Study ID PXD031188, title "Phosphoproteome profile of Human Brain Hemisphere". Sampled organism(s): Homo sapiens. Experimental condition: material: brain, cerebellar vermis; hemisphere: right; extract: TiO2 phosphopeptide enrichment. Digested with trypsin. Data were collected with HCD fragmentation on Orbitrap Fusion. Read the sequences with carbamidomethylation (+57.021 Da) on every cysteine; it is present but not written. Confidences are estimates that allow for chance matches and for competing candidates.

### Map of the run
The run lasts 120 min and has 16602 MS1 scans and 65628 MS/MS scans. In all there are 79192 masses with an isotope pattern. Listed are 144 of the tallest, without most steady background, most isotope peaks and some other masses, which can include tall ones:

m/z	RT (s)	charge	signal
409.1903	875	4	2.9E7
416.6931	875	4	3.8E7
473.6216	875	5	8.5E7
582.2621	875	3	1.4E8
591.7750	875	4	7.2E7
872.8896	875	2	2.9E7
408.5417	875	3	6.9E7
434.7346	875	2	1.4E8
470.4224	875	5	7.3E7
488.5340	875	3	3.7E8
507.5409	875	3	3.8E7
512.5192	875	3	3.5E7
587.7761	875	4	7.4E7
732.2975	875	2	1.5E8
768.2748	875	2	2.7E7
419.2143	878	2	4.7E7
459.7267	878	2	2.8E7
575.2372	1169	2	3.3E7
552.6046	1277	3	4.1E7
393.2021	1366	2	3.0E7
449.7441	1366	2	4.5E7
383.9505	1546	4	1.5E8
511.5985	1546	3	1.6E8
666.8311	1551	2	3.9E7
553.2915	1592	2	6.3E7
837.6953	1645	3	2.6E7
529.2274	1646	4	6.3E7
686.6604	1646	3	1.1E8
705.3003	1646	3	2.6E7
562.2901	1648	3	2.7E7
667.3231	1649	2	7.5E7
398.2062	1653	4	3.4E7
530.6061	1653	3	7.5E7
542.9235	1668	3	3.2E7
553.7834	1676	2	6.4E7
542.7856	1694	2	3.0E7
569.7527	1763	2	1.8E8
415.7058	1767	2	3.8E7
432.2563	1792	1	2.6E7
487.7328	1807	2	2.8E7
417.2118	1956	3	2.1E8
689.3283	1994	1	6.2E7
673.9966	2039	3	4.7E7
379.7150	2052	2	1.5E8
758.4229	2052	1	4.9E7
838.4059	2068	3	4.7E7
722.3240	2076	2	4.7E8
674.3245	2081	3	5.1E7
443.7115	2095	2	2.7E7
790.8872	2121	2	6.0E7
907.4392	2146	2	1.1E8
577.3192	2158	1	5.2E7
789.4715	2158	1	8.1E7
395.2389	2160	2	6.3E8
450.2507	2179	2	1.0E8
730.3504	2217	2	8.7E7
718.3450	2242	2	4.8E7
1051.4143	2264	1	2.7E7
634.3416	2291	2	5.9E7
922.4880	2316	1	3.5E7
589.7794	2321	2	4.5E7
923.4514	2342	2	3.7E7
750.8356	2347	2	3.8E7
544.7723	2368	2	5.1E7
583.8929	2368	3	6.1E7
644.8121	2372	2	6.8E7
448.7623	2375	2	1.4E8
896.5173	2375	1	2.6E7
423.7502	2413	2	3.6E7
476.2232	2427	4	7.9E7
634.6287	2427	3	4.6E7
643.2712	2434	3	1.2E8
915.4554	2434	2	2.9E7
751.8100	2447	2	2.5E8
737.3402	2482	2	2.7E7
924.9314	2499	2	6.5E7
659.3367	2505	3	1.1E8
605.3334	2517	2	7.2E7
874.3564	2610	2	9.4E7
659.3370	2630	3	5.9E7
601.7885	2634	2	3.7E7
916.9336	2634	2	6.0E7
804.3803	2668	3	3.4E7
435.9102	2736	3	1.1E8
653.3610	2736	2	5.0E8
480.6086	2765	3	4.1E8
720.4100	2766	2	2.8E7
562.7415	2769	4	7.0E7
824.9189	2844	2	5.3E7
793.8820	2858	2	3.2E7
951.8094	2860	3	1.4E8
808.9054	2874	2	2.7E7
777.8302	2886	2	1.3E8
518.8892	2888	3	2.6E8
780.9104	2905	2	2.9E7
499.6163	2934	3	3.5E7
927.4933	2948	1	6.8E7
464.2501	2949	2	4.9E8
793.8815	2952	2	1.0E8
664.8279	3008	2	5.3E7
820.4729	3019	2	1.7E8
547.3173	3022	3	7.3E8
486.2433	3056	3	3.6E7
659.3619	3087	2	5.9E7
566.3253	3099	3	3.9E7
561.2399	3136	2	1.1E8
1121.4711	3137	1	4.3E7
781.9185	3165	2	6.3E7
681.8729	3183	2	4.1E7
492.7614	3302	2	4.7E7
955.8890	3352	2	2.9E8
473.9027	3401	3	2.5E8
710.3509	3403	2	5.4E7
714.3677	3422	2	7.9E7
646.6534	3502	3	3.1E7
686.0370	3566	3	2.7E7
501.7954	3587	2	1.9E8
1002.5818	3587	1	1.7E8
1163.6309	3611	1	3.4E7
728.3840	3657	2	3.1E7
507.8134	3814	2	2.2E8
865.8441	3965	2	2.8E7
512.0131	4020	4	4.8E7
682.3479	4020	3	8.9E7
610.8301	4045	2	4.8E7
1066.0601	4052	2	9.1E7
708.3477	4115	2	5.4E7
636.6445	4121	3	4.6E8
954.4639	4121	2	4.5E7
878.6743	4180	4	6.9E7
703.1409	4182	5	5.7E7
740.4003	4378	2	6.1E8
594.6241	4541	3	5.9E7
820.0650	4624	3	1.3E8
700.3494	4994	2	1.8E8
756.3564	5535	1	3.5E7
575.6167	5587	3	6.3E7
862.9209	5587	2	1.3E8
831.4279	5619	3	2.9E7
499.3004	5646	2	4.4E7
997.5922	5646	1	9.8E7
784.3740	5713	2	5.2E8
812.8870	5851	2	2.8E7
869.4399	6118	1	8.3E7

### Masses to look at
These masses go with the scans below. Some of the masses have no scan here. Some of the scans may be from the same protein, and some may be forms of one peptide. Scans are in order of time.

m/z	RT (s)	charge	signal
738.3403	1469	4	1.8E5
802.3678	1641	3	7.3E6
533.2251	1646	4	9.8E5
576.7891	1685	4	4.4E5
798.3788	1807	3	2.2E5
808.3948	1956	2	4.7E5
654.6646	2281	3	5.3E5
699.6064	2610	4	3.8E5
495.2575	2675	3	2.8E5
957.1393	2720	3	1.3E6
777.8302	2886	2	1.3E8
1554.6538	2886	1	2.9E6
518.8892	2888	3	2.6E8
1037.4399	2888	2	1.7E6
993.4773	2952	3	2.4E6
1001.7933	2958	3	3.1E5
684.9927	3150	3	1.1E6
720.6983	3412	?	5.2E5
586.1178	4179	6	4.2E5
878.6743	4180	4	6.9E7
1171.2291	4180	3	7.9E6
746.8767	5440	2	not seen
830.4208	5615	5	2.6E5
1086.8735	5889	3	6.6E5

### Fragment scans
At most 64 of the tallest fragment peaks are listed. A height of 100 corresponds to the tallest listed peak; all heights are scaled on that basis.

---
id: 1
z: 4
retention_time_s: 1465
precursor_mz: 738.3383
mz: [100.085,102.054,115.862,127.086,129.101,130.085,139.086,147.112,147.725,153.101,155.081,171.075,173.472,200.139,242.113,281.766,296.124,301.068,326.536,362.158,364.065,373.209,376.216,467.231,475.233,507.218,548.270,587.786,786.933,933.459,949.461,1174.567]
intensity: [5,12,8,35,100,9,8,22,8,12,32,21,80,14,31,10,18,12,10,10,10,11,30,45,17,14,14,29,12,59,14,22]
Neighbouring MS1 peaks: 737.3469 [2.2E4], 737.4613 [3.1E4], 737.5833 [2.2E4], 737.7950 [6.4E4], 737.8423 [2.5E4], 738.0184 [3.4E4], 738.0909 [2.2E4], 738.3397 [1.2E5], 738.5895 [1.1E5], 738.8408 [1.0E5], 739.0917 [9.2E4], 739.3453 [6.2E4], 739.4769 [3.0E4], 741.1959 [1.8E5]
Match: GPSGPQGP[Oxidation]GGP[Oxidation]P[Oxidation]GP[Oxidation]KGNSGEP[Oxidation]GAP[Oxidation]GSKGDTGAK 0.10 or GPSGP[Oxidation]QGP[Oxidation]GGP[Oxidation]P[Oxidation]GPKGNSGEP[Oxidation]GAP[Oxidation]GSKGDTGAK 0.10 or GPSGP[Oxidation]QGP[Oxidation]GGPP[Oxidation]GP[Oxidation]KGNSGEP[Oxidation]GAP[Oxidation]GSKGDTGAK 0.10
Peaks accounted for (top candidate): {"y1": 147.11, "y4": 376.22, "y6": 548.27, "y10": 933.46, "y10++": 467.23, "y13": 1174.57, "y13++": 587.79, "b2": 155.08, "b3": 242.11, "y1-H2O": 129.10, "y1-NH3": 130.09, "y2-H2O": 200.14, "b6-NH3": 507.22, "a2": 127.09, "internal GP[Oxidation]": 171.08, "immonium E": 102.05}

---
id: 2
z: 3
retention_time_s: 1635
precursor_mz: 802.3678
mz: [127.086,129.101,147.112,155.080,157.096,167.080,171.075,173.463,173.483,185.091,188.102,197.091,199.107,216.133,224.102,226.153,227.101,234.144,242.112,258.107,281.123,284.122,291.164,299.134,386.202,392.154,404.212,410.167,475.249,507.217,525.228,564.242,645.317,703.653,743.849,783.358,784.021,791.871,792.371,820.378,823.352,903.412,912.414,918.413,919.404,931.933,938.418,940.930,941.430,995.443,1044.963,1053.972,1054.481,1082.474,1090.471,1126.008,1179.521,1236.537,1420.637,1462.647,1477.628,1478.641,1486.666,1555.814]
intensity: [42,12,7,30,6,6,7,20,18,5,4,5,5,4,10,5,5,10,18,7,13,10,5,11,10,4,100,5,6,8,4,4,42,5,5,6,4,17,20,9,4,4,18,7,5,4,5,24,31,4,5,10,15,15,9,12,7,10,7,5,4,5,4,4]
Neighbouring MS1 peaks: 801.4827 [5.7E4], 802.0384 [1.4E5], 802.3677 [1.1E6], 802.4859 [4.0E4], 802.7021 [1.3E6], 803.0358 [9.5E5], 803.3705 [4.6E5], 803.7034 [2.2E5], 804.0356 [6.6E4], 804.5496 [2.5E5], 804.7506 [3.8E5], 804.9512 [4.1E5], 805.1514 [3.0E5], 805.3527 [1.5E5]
Match: GPSGPQGP[Oxidation]GGP[Oxidation]P[Oxidation]GPKGNSGEP[Oxidation]GAP[Oxidation]GSK 0.15 or GPSGPQGP[Oxidation]GGPP[Oxidation]GP[Oxidation]KGNSGEP[Oxidation]GAP[Oxidation]GSK 0.15
Peaks accounted for (top candidate): {"y1": 147.11, "y2": 234.14, "y3": 291.16, "y4": 404.21, "y5": 475.25, "y7": 645.32, "y10": 918.41, "y21++": 941.43, "y23++": 1053.97, "y25++": 1126.01, "y26+++": 783.36, "b2": 155.08, "b3": 242.11, "b4": 299.13, "y1-H2O": 129.10, "y2-H2O": 216.13, "y4-H2O": 386.20, "b3-H2O": 224.10, "b4-H2O": 281.12, "b6-NH3": 507.22, "b7-NH3": 564.24, "a2": 127.09, "internal PS-CO": 157.10, "internal PS-H2O": 167.08, "internal GP[Oxidation]": 171.08, "internal PS": 185.09, "internal P[Oxidation]P[Oxidation]-CO": 199.11, "internal PK": 226.15, "internal P[Oxidation]P[Oxidation]": 227.10, "internal P[Oxidation]GS": 258.11, "internal GP[Oxidation]P[Oxidation]": 284.12, "y23++ isotope": 1054.48}

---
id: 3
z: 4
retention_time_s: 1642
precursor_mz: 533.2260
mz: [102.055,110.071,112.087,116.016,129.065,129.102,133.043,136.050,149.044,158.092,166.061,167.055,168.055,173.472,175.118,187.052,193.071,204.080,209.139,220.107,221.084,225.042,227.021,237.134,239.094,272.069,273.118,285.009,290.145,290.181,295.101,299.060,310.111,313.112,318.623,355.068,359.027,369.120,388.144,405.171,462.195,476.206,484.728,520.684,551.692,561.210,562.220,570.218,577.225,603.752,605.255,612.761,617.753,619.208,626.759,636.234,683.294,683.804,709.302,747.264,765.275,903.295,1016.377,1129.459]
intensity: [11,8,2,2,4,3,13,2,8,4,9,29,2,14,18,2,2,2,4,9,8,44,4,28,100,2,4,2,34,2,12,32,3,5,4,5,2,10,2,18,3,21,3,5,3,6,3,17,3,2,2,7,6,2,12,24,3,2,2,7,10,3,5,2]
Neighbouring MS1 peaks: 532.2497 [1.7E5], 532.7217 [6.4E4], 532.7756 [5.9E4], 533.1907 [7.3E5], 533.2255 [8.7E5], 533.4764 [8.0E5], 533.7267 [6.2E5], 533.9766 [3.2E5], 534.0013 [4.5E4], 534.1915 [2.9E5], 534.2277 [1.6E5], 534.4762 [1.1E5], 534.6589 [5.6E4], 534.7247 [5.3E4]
Match: VHKECCH[Oxidation]GDLLECADDR 0.70
Peaks accounted for: {"y1": 175.12, "y2": 290.15, "y3": 405.17, "y4": 476.21, "y5": 636.23, "y5++": 318.62, "y6": 765.28, "b2": 237.13, "b9++": 570.22, "b10++": 626.76, "b11++": 683.29, "y1-NH3": 158.09, "y2-NH3": 273.12, "y3-NH3": 388.14, "y5-NH3": 619.21, "y5-NH3++": 310.11, "y6-H2O": 747.26, "b9-H2O++": 561.21, "b10-H2O++": 617.75, "a2": 209.14, "immonium E": 102.06, "immonium H": 110.07, "immonium R-NH3": 112.09, "immonium C(cam)": 133.04}

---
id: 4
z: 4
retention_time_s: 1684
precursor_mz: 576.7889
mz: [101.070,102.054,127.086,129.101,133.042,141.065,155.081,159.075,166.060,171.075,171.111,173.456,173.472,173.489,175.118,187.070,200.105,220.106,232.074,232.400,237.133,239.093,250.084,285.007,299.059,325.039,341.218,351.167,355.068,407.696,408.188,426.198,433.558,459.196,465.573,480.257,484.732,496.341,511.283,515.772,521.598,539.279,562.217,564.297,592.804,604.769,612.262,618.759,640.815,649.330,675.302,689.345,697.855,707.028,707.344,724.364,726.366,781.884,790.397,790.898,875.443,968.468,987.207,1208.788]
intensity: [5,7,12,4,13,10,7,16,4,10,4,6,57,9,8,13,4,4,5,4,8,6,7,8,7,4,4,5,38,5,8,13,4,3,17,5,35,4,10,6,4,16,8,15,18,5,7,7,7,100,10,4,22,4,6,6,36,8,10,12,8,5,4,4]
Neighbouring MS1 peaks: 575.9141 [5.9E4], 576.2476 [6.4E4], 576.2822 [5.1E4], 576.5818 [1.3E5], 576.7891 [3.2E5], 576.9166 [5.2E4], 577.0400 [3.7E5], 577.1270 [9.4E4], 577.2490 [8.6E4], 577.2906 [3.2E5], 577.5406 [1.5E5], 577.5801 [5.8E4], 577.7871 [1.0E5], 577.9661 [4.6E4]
Match: GEP[Oxidation]GP[Oxidation]VGVQGPP[Oxidation]GPAGEEGKRGAR 0.35
Peaks accounted for: {"y1": 175.12, "y9++": 480.26, "y10++": 515.77, "y11++": 564.30, "y12++": 592.80, "y13++": 649.33, "y14++": 697.86, "y14+++": 465.57, "y15++": 726.37, "y16++": 790.40, "b2": 187.07, "y13-NH3++": 640.82, "y14-NH3++": 689.35, "y16-NH3++": 781.88, "a2": 159.08, "internal GP-CO": 127.09, "internal GP": 155.08, "internal P[Oxidation]G": 171.08, "internal P[Oxidation]GP[Oxidation]VGV": 539.28, "immonium Q": 101.07, "immonium E": 102.05, "y16++ isotope": 790.90}

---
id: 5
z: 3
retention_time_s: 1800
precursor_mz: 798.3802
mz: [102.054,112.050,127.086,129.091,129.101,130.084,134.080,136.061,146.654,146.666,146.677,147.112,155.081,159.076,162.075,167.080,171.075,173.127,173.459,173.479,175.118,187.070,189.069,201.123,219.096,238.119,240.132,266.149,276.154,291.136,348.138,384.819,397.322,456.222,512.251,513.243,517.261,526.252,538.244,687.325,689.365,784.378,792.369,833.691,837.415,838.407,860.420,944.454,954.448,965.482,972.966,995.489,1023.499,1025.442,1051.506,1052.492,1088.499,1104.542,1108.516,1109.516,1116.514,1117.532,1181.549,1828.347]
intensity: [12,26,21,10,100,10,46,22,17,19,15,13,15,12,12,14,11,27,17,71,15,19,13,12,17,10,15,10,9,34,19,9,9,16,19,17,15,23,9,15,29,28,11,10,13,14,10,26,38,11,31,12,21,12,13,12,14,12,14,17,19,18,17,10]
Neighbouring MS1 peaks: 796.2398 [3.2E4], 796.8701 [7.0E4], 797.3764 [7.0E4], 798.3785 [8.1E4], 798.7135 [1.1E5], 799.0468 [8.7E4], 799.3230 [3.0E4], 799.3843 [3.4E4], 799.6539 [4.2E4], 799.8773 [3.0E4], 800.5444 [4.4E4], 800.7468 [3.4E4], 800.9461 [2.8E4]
Match: TGGTLEDQIIEANPAM[Oxidation]EAFGNAK 0.60
Peaks accounted for: {"y1": 147.11, "y9": 954.45, "y10": 1051.51, "y10++": 526.25, "y16++": 860.42, "b2": 159.08, "y1-H2O": 129.10, "y1-NH3": 130.08, "y2-NH3": 201.12, "y21-NH3++": 1109.52, "parent-H2O+++": 792.37, "immonium E": 102.05}

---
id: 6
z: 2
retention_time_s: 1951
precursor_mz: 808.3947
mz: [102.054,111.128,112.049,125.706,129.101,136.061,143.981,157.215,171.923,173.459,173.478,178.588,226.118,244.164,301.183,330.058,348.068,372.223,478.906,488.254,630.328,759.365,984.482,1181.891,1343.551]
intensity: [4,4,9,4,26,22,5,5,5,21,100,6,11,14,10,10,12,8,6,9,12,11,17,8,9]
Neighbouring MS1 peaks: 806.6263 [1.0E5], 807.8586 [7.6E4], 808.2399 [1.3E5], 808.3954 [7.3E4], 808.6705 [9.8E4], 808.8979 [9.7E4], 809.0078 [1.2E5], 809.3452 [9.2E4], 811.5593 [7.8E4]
Match: no reliable match

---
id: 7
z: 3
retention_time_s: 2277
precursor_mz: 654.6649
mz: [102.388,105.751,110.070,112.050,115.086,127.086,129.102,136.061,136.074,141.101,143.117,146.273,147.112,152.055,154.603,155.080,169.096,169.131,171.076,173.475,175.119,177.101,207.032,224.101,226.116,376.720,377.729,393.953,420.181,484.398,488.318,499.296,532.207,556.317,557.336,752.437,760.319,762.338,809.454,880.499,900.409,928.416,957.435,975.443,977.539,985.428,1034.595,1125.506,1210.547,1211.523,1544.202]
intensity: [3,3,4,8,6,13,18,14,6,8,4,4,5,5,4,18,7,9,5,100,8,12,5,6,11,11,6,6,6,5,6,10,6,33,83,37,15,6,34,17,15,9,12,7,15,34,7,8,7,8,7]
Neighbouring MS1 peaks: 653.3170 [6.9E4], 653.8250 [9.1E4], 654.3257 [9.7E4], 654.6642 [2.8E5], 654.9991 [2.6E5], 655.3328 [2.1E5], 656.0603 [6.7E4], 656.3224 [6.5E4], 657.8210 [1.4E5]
Match: SGDRGETGPAGPAGPVGPVGAR 0.90
Peaks accounted for: {"y1": 175.12, "y5": 499.30, "y6": 556.32, "y8": 752.44, "y8++": 376.72, "y9": 809.45, "y10": 880.50, "y11": 977.54, "b8": 760.32, "b10": 928.42, "b11": 985.43, "b14": 1210.55, "b9-H2O++": 420.18, "a10": 900.41, "a11": 957.44, "internal GPA": 226.12}

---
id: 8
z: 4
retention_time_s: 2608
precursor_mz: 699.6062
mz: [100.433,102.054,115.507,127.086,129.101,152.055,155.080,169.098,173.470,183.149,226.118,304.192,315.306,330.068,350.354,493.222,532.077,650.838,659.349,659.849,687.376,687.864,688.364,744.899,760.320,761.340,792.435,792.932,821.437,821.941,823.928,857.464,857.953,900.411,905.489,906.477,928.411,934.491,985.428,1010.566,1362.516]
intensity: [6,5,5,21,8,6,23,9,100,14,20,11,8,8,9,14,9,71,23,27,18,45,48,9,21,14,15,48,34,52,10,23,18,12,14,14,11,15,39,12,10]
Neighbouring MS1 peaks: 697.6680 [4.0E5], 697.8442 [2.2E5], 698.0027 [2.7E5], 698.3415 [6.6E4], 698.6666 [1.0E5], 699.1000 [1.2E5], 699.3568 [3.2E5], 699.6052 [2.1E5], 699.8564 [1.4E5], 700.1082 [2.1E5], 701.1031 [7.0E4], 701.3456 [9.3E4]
Match: no confident match

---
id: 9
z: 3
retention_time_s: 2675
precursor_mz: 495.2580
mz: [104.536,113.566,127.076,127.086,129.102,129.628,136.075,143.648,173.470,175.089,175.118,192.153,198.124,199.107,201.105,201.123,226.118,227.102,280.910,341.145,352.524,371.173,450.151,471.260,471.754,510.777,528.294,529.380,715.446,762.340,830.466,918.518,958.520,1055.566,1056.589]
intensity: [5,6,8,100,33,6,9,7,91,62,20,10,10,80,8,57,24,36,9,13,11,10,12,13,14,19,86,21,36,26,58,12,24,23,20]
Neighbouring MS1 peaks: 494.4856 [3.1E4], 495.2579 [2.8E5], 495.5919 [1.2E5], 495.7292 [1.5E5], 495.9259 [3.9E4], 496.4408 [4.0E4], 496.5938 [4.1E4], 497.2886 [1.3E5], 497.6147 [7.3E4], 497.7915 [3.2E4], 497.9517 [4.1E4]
Match: AMPEPQDGELKIR 0.99
Peaks accounted for: {"y1": 175.12, "y4": 529.38, "y6": 715.45, "y7": 830.47, "y8": 958.52, "y9": 1055.57, "y9++": 528.29, "y8-NH3++": 471.26, "a2": 175.09, "internal PQD": 341.15}

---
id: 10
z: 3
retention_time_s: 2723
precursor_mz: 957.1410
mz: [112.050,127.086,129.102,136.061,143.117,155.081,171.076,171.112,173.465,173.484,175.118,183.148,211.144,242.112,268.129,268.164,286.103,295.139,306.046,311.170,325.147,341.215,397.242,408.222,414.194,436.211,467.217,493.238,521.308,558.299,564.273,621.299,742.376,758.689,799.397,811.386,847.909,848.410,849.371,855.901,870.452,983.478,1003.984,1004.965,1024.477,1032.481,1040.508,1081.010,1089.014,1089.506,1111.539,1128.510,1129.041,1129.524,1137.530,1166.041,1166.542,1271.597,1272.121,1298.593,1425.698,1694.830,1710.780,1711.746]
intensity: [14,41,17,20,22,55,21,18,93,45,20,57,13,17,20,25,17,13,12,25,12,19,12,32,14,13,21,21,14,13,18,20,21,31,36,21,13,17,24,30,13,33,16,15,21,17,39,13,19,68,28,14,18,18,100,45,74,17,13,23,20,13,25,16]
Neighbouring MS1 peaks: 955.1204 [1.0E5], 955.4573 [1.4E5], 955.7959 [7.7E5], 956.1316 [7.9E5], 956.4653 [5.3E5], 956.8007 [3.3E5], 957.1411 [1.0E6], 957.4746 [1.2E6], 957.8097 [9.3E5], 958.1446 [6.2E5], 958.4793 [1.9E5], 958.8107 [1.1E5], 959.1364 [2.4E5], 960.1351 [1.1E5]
Match: GLTGPIGPP[Oxidation]GPAGAPGDKGESGPSGP[Oxidation]AGPTGAR 0.35
Peaks accounted for: {"y1": 175.12, "y6": 558.30, "y8": 742.38, "y9": 799.40, "y11": 983.48, "y12": 1040.51, "y13++": 564.27, "y19": 1710.78, "y19++": 855.90, "y23++": 1003.98, "y24++": 1032.48, "y25++": 1089.01, "y26++": 1137.53, "y27++": 1166.04, "b2": 171.11, "y26-H2O++": 1128.51, "y26-NH3++": 1129.04, "b4-H2O": 311.17, "b5-H2O": 408.22, "b6-H2O": 521.31, "a2": 143.12, "internal SGP": 242.11, "internal GPP[Oxidation]": 268.13, "internal GPI": 268.16, "internal GPP[Oxidation]G": 325.15, "internal PP[Oxidation]GPAG": 493.24, "y27++ isotope": 1166.54}

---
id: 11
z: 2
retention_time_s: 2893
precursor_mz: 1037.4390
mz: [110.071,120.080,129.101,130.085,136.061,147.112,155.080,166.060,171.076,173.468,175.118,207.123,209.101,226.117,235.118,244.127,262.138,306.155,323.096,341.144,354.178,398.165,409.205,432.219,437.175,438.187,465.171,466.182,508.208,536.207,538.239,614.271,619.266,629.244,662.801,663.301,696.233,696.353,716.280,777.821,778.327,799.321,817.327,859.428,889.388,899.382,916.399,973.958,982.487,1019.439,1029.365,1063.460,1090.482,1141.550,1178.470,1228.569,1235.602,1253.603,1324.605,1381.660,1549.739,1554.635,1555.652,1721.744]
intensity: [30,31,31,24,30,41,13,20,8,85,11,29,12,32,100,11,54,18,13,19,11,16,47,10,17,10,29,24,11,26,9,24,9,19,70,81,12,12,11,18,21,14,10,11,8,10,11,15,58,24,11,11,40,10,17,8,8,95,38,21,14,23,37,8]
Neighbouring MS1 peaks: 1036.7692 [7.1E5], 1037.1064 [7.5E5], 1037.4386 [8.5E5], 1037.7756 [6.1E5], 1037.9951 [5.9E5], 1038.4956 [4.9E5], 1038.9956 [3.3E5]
Match: CCAKDDPHACYSTVFDK 0.90
Peaks accounted for: {"y1": 147.11, "y2": 262.14, "y3": 409.21, "y6": 696.35, "y7": 859.43, "y8": 1019.44, "y9": 1090.48, "y10++": 614.27, "y11": 1324.61, "y11++": 662.80, "y13": 1554.64, "y13++": 777.82, "y1-H2O": 129.10, "y1-NH3": 130.09, "y2-H2O": 244.13, "internal PHA": 306.16, "internal DDPH": 465.17, "internal PHAC": 466.18, "internal PHACY": 629.24, "internal PHACYS": 716.28, "immonium H": 110.07, "immonium F": 120.08, "y11++ isotope": 663.30, "y13++ isotope": 778.33}

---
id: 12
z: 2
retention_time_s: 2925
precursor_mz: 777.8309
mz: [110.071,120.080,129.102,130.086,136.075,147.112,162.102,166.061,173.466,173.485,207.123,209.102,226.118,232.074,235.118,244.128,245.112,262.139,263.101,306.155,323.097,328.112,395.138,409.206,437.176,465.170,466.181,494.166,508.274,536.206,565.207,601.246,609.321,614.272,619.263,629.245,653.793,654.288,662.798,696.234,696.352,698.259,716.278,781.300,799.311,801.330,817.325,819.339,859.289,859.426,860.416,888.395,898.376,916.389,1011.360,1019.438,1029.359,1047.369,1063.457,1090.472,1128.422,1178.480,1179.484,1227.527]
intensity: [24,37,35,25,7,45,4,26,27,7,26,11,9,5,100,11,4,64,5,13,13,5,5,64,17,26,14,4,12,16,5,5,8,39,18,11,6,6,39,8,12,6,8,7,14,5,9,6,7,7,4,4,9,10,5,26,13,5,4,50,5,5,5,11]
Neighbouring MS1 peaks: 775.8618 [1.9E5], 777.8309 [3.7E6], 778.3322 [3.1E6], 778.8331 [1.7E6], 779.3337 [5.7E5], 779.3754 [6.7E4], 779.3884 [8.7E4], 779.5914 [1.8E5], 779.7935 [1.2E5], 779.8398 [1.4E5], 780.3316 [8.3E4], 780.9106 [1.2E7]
Compared with scan 11, this peptide measures about 519.22 Da lighter. Shared peaks include that scan's y2, y3, y6, y7, y8, y9, y10++ and y11++.
Match: DDPHACYSTVFDK 0.99
Peaks accounted for: {"y1": 147.11, "y2": 262.14, "y3": 409.21, "y4": 508.27, "y5": 609.32, "y6": 696.35, "y7": 859.43, "y8": 1019.44, "y9": 1090.47, "y10": 1227.53, "y10++": 614.27, "y11++": 662.80, "b3": 328.11, "b4": 465.17, "b5": 536.21, "b6": 696.23, "b7": 859.29, "b9": 1047.37, "y1-H2O": 129.10, "y1-NH3": 130.09, "y2-H2O": 244.13, "y2-NH3": 245.11, "y11-H2O++": 653.79, "y11-NH3++": 654.29, "b9-H2O": 1029.36, "b10-H2O": 1128.42, "a4": 437.18, "internal PH-CO": 207.12, "internal HA": 209.10, "internal AC": 232.07, "internal PH": 235.12, "internal FD": 263.10, "internal PHA": 306.16, "internal ACY": 395.14, "internal PHAC": 466.18, "internal PHACY": 629.25, "internal PHACYS": 716.28, "immonium H": 110.07, "immonium F": 120.08, "immonium Y": 136.08}

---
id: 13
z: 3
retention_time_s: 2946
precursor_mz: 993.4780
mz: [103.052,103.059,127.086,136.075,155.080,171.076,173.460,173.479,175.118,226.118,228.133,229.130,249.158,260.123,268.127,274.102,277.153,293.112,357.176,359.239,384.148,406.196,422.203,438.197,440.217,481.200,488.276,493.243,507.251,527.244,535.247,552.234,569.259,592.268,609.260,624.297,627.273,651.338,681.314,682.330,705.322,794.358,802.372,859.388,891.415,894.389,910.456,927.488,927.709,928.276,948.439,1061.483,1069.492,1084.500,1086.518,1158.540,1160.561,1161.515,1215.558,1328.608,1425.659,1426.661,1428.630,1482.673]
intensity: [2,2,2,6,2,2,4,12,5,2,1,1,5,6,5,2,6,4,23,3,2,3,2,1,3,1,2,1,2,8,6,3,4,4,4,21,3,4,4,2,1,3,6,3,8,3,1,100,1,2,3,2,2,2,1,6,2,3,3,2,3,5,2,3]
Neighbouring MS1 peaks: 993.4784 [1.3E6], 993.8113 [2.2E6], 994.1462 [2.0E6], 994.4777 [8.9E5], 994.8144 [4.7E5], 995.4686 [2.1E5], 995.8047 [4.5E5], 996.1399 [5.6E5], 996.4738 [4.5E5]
Match: [Gln->pyro-Glu]-QTQPPKGWLEAM[Oxidation]EEPTQTGSNLHMLR 0.50 or [Gln->pyro-Glu]-QTQPPKGWLEAMEEPTQTGSNLHM[Oxidation]LR 0.10
Peaks accounted for (top candidate): {"y1": 175.12, "y8": 927.49, "y20++": 1158.54, "b4": 438.20, "b5": 535.25, "y8-NH3": 910.46, "y25-NH3++": 1425.66, "a5": 507.25}

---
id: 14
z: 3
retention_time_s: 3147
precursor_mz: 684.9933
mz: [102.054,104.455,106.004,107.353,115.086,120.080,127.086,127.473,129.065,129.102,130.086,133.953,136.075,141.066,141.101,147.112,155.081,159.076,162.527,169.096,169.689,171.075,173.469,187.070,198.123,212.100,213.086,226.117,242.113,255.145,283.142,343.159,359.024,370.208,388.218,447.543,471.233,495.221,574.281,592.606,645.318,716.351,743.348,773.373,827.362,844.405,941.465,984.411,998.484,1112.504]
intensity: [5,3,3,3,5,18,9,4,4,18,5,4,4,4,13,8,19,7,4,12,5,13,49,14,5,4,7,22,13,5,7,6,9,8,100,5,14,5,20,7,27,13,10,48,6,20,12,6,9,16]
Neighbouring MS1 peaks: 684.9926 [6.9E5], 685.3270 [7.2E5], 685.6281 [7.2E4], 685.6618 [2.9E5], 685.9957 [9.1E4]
Match: ANLACSPLGGGEPSPGAGEPSK 0.55
Peaks accounted for: {"y1": 147.11, "y7": 645.32, "y12": 1112.50, "b4": 370.21, "b10": 941.47, "b11": 998.48, "y1-H2O": 129.10, "y1-NH3": 130.09, "immonium E": 102.05}

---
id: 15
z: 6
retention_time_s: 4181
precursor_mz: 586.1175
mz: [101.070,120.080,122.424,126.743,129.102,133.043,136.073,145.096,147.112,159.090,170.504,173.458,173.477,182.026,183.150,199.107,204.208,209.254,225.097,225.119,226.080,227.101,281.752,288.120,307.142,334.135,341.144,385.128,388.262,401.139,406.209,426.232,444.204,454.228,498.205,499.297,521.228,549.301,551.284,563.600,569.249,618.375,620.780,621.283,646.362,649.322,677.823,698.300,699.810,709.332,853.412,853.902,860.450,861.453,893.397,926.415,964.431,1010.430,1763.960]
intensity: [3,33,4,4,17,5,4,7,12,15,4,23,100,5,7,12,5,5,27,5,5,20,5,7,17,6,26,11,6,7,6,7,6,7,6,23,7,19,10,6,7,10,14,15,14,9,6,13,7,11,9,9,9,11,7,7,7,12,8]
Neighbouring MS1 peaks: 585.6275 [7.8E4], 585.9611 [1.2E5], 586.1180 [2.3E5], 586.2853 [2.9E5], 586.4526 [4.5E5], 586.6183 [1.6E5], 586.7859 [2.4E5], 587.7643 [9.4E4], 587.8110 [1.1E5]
Match: SHCIAEVEKDAIPENLPPLTADFAEDKDVCK 0.99
Peaks accounted for: {"y1": 147.11, "y2": 307.14, "y3": 406.21, "y4": 521.23, "y5": 649.32, "y7": 893.40, "y8": 964.43, "y12++": 699.81, "y15++": 853.41, "b2": 225.10, "b3": 385.13, "b4": 498.21, "b5": 569.25, "b6": 698.30, "b8": 926.42, "b11++": 620.78, "y1-H2O": 129.10, "internal TAD": 288.12, "internal PEN": 341.14, "internal EKDA": 444.20, "internal IPEN": 454.23, "immonium F": 120.08, "immonium C(cam)": 133.04, "b11++ isotope": 621.28}

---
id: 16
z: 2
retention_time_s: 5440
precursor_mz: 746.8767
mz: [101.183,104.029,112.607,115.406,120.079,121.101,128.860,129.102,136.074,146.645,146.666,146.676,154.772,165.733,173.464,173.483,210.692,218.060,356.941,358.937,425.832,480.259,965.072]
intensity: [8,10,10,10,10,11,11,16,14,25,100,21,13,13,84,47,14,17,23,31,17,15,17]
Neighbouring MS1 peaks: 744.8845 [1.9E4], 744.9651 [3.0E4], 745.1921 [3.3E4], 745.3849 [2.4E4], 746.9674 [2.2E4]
Match: unknown

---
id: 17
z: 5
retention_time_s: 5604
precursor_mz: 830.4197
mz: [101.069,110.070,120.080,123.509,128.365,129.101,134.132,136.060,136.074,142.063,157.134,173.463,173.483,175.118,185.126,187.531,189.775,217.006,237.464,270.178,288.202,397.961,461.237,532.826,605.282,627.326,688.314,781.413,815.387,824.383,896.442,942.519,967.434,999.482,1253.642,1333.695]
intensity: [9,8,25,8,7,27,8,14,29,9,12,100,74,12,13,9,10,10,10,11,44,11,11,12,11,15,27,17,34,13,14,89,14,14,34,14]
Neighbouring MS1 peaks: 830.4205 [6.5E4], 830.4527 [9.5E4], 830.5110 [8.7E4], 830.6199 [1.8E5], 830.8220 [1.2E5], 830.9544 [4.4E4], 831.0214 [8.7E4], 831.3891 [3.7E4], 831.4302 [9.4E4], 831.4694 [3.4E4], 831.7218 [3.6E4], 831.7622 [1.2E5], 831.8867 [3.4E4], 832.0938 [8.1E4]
Match: not identified

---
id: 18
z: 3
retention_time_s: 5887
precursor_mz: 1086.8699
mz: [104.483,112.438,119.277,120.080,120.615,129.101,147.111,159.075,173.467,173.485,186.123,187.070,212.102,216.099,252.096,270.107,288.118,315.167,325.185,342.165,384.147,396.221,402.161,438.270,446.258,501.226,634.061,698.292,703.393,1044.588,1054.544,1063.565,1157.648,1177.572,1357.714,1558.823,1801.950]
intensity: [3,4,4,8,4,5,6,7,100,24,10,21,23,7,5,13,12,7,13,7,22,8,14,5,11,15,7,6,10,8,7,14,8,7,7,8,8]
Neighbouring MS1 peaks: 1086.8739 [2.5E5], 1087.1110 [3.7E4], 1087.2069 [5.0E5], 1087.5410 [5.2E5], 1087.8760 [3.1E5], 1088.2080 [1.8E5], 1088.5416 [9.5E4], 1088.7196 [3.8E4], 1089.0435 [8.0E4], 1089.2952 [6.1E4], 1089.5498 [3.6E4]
Match: DATNVGDEGGFAPNILENSEALELVKEAIDK 0.90
Peaks accounted for: {"y1": 147.11, "y4": 446.26, "y6": 703.39, "y9": 1044.59, "y14": 1558.82, "b2": 187.07, "b3": 288.12, "b4": 402.16, "b5": 501.23, "y1-H2O": 129.10, "y19-NH3++": 1054.54, "b3-H2O": 270.11, "b4-H2O": 384.15, "a2": 159.08, "internal PNI": 325.19, "internal APNI": 396.22, "internal PNIL": 438.27, "immonium F": 120.08}

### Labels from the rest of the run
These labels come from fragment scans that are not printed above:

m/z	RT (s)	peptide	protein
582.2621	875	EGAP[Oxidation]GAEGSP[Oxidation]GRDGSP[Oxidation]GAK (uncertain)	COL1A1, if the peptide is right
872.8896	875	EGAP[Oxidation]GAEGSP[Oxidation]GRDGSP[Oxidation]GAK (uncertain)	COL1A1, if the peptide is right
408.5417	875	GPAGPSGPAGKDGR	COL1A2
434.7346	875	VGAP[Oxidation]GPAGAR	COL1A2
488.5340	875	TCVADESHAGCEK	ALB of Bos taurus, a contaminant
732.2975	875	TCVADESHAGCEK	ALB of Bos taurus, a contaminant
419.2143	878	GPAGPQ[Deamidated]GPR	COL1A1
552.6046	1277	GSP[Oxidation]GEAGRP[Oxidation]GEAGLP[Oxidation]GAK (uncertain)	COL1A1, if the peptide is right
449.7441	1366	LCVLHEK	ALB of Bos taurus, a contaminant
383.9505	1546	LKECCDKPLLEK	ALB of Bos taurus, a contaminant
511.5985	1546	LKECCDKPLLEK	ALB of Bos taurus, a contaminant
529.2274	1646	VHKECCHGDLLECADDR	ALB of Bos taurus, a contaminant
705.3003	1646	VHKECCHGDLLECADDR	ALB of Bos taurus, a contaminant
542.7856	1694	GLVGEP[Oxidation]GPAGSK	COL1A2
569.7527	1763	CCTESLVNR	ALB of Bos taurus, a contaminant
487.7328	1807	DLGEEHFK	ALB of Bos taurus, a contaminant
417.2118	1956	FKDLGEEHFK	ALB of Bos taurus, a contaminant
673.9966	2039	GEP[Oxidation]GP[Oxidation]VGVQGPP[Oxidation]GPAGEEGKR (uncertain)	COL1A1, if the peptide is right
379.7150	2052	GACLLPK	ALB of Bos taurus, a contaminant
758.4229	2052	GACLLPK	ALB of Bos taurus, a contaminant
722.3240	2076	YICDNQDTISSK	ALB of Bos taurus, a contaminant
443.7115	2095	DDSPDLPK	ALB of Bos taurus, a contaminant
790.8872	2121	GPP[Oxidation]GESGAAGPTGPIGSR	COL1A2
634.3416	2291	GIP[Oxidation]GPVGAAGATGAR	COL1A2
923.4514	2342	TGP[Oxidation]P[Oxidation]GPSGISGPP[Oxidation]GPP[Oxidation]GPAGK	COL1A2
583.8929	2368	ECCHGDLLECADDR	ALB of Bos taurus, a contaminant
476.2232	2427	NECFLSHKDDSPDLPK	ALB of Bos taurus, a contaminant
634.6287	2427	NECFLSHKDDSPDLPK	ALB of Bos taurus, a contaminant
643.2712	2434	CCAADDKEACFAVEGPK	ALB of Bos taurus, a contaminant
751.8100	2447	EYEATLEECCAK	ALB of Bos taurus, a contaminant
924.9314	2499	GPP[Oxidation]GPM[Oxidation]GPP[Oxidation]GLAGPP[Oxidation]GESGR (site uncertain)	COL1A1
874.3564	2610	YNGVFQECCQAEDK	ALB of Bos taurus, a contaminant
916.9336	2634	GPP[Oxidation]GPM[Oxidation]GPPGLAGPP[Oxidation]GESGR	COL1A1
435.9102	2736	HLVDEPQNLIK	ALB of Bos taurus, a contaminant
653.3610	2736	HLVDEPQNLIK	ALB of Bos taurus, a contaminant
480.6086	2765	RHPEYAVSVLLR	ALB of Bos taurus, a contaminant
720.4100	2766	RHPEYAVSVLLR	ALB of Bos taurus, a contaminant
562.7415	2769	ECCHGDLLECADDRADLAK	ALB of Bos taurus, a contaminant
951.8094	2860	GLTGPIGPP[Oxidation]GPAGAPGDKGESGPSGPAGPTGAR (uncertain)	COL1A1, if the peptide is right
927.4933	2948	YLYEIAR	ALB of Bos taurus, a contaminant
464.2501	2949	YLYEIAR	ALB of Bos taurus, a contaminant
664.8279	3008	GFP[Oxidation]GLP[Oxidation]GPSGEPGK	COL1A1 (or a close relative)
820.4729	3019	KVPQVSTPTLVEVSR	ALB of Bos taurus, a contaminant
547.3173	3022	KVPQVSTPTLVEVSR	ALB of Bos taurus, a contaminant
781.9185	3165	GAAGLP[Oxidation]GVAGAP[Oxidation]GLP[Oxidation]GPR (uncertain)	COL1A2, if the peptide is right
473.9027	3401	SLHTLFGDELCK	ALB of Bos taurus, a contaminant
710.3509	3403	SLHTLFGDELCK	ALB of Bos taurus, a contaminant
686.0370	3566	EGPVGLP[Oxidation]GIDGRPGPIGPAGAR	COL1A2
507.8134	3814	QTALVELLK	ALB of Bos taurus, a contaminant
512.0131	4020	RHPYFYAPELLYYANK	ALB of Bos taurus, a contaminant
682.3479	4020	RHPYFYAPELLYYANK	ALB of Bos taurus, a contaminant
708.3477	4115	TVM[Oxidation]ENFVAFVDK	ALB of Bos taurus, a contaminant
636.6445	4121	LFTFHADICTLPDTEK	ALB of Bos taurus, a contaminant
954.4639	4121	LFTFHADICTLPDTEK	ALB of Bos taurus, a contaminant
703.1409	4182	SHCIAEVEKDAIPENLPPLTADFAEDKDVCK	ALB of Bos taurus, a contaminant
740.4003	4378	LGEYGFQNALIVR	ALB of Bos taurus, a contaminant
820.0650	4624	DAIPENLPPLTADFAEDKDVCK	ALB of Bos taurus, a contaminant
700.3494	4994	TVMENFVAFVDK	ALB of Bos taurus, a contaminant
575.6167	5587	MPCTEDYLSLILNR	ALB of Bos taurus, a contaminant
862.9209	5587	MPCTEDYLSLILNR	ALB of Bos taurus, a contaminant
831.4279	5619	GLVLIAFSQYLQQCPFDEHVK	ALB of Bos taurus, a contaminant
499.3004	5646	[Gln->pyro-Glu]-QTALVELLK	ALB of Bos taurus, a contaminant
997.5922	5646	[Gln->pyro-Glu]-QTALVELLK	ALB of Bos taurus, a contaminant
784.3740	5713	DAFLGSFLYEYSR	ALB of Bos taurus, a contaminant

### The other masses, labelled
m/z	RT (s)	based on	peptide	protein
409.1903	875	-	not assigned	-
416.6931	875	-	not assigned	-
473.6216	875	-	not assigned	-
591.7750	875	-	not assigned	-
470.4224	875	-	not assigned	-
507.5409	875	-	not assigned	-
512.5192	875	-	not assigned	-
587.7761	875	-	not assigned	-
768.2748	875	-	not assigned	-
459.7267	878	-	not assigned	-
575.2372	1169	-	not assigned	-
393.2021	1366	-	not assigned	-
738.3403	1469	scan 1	GPSGPQGP[Oxidation]GGP[Oxidation]P[Oxidation]GP[Oxidation]KGNSGEP[Oxidation]GAP[Oxidation]GSKGDTGAK (only a guess)	COL1A1, if the peptide is right
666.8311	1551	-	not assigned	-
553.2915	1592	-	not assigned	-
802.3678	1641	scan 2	GPSGPQGP[Oxidation]GGP[Oxidation]P[Oxidation]GPKGNSGEP[Oxidation]GAP[Oxidation]GSK (only a guess)	COL1A1, if the peptide is right
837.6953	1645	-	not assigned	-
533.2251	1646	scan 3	VHKECCH[Oxidation]GDLLECADDR (uncertain)	ALB of Bos taurus, a contaminant, if the peptide is right
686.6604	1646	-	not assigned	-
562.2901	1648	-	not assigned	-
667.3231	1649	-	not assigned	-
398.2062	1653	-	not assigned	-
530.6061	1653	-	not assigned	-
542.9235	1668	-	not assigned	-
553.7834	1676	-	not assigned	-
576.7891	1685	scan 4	GEP[Oxidation]GP[Oxidation]VGVQGPP[Oxidation]GPAGEEGKRGAR (only a guess)	COL1A1, if the peptide is right
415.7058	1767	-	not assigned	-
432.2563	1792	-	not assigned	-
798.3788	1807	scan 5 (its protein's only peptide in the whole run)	TGGTLEDQIIEANPAM[Oxidation]EAFGNAK (uncertain)	MYH7B, if the peptide is right (rests on one peptide)
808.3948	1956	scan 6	not assigned	-
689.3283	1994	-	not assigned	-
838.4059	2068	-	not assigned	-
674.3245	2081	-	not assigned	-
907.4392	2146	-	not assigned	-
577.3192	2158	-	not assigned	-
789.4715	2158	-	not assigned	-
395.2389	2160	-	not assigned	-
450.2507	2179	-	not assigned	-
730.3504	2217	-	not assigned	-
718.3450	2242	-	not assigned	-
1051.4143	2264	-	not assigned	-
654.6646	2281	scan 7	SGDRGETGPAGPAGPVGPVGAR	COL1A1
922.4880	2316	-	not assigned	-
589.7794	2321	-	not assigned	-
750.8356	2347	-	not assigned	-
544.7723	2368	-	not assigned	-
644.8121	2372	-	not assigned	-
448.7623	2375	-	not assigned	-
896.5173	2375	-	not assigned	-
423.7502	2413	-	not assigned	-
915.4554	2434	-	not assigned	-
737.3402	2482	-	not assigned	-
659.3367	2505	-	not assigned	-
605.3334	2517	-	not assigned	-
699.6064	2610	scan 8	not assigned	-
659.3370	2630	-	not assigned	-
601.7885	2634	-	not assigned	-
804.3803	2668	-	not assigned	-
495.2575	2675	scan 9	AMPEPQDGELKIR	VAT1L
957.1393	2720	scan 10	GLTGPIGPP[Oxidation]GPAGAPGDKGESGPSGP[Oxidation]AGPTGAR (only a guess)	COL1A1, if the peptide is right
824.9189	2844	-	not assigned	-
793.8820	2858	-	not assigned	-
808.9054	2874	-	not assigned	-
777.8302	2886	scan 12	DDPHACYSTVFDK	ALB of Bos taurus, a contaminant
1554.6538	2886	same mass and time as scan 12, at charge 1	DDPHACYSTVFDK	ALB of Bos taurus, a contaminant
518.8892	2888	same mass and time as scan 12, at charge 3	DDPHACYSTVFDK	ALB of Bos taurus, a contaminant
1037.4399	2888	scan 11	CCAKDDPHACYSTVFDK	ALB of Bos taurus, a contaminant
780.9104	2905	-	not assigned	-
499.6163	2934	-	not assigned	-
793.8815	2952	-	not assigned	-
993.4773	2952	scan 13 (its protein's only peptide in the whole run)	[Gln->pyro-Glu]-QTQPPKGWLEAM[Oxidation]EEPTQTGSNLHMLR (uncertain)	CAND2, if the peptide is right (rests on one peptide)
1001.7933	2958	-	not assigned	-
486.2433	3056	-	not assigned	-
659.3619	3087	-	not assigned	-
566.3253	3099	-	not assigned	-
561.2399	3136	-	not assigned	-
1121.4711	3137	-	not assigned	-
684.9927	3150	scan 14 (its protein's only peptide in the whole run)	ANLACSPLGGGEPSPGAGEPSK (uncertain)	PRR12, if the peptide is right (rests on one peptide)
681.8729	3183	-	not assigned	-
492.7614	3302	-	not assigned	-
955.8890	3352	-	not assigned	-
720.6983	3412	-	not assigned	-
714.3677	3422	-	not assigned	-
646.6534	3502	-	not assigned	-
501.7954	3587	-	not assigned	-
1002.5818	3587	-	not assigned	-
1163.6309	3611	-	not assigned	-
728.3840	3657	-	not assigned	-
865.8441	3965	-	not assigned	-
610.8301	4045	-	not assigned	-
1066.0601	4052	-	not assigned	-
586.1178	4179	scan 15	SHCIAEVEKDAIPENLPPLTADFAEDKDVCK	ALB of Bos taurus, a contaminant
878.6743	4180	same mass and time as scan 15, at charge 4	SHCIAEVEKDAIPENLPPLTADFAEDKDVCK	ALB of Bos taurus, a contaminant
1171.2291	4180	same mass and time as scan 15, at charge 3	SHCIAEVEKDAIPENLPPLTADFAEDKDVCK	ALB of Bos taurus, a contaminant
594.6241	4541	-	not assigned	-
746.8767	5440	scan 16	not assigned	-
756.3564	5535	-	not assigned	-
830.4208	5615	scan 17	not assigned	-
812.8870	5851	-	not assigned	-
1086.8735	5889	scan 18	DATNVGDEGGFAPNILENSEALELVKEAIDK	ENO2
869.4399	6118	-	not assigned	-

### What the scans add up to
- Scans 11, 12 and 15: 3 peptides of Albumin (ALB, P02769, Bos taurus), a common contaminant. These scans cover residues 310-340 and 383-399 of its 607 residues. Scan 3 may belong here too.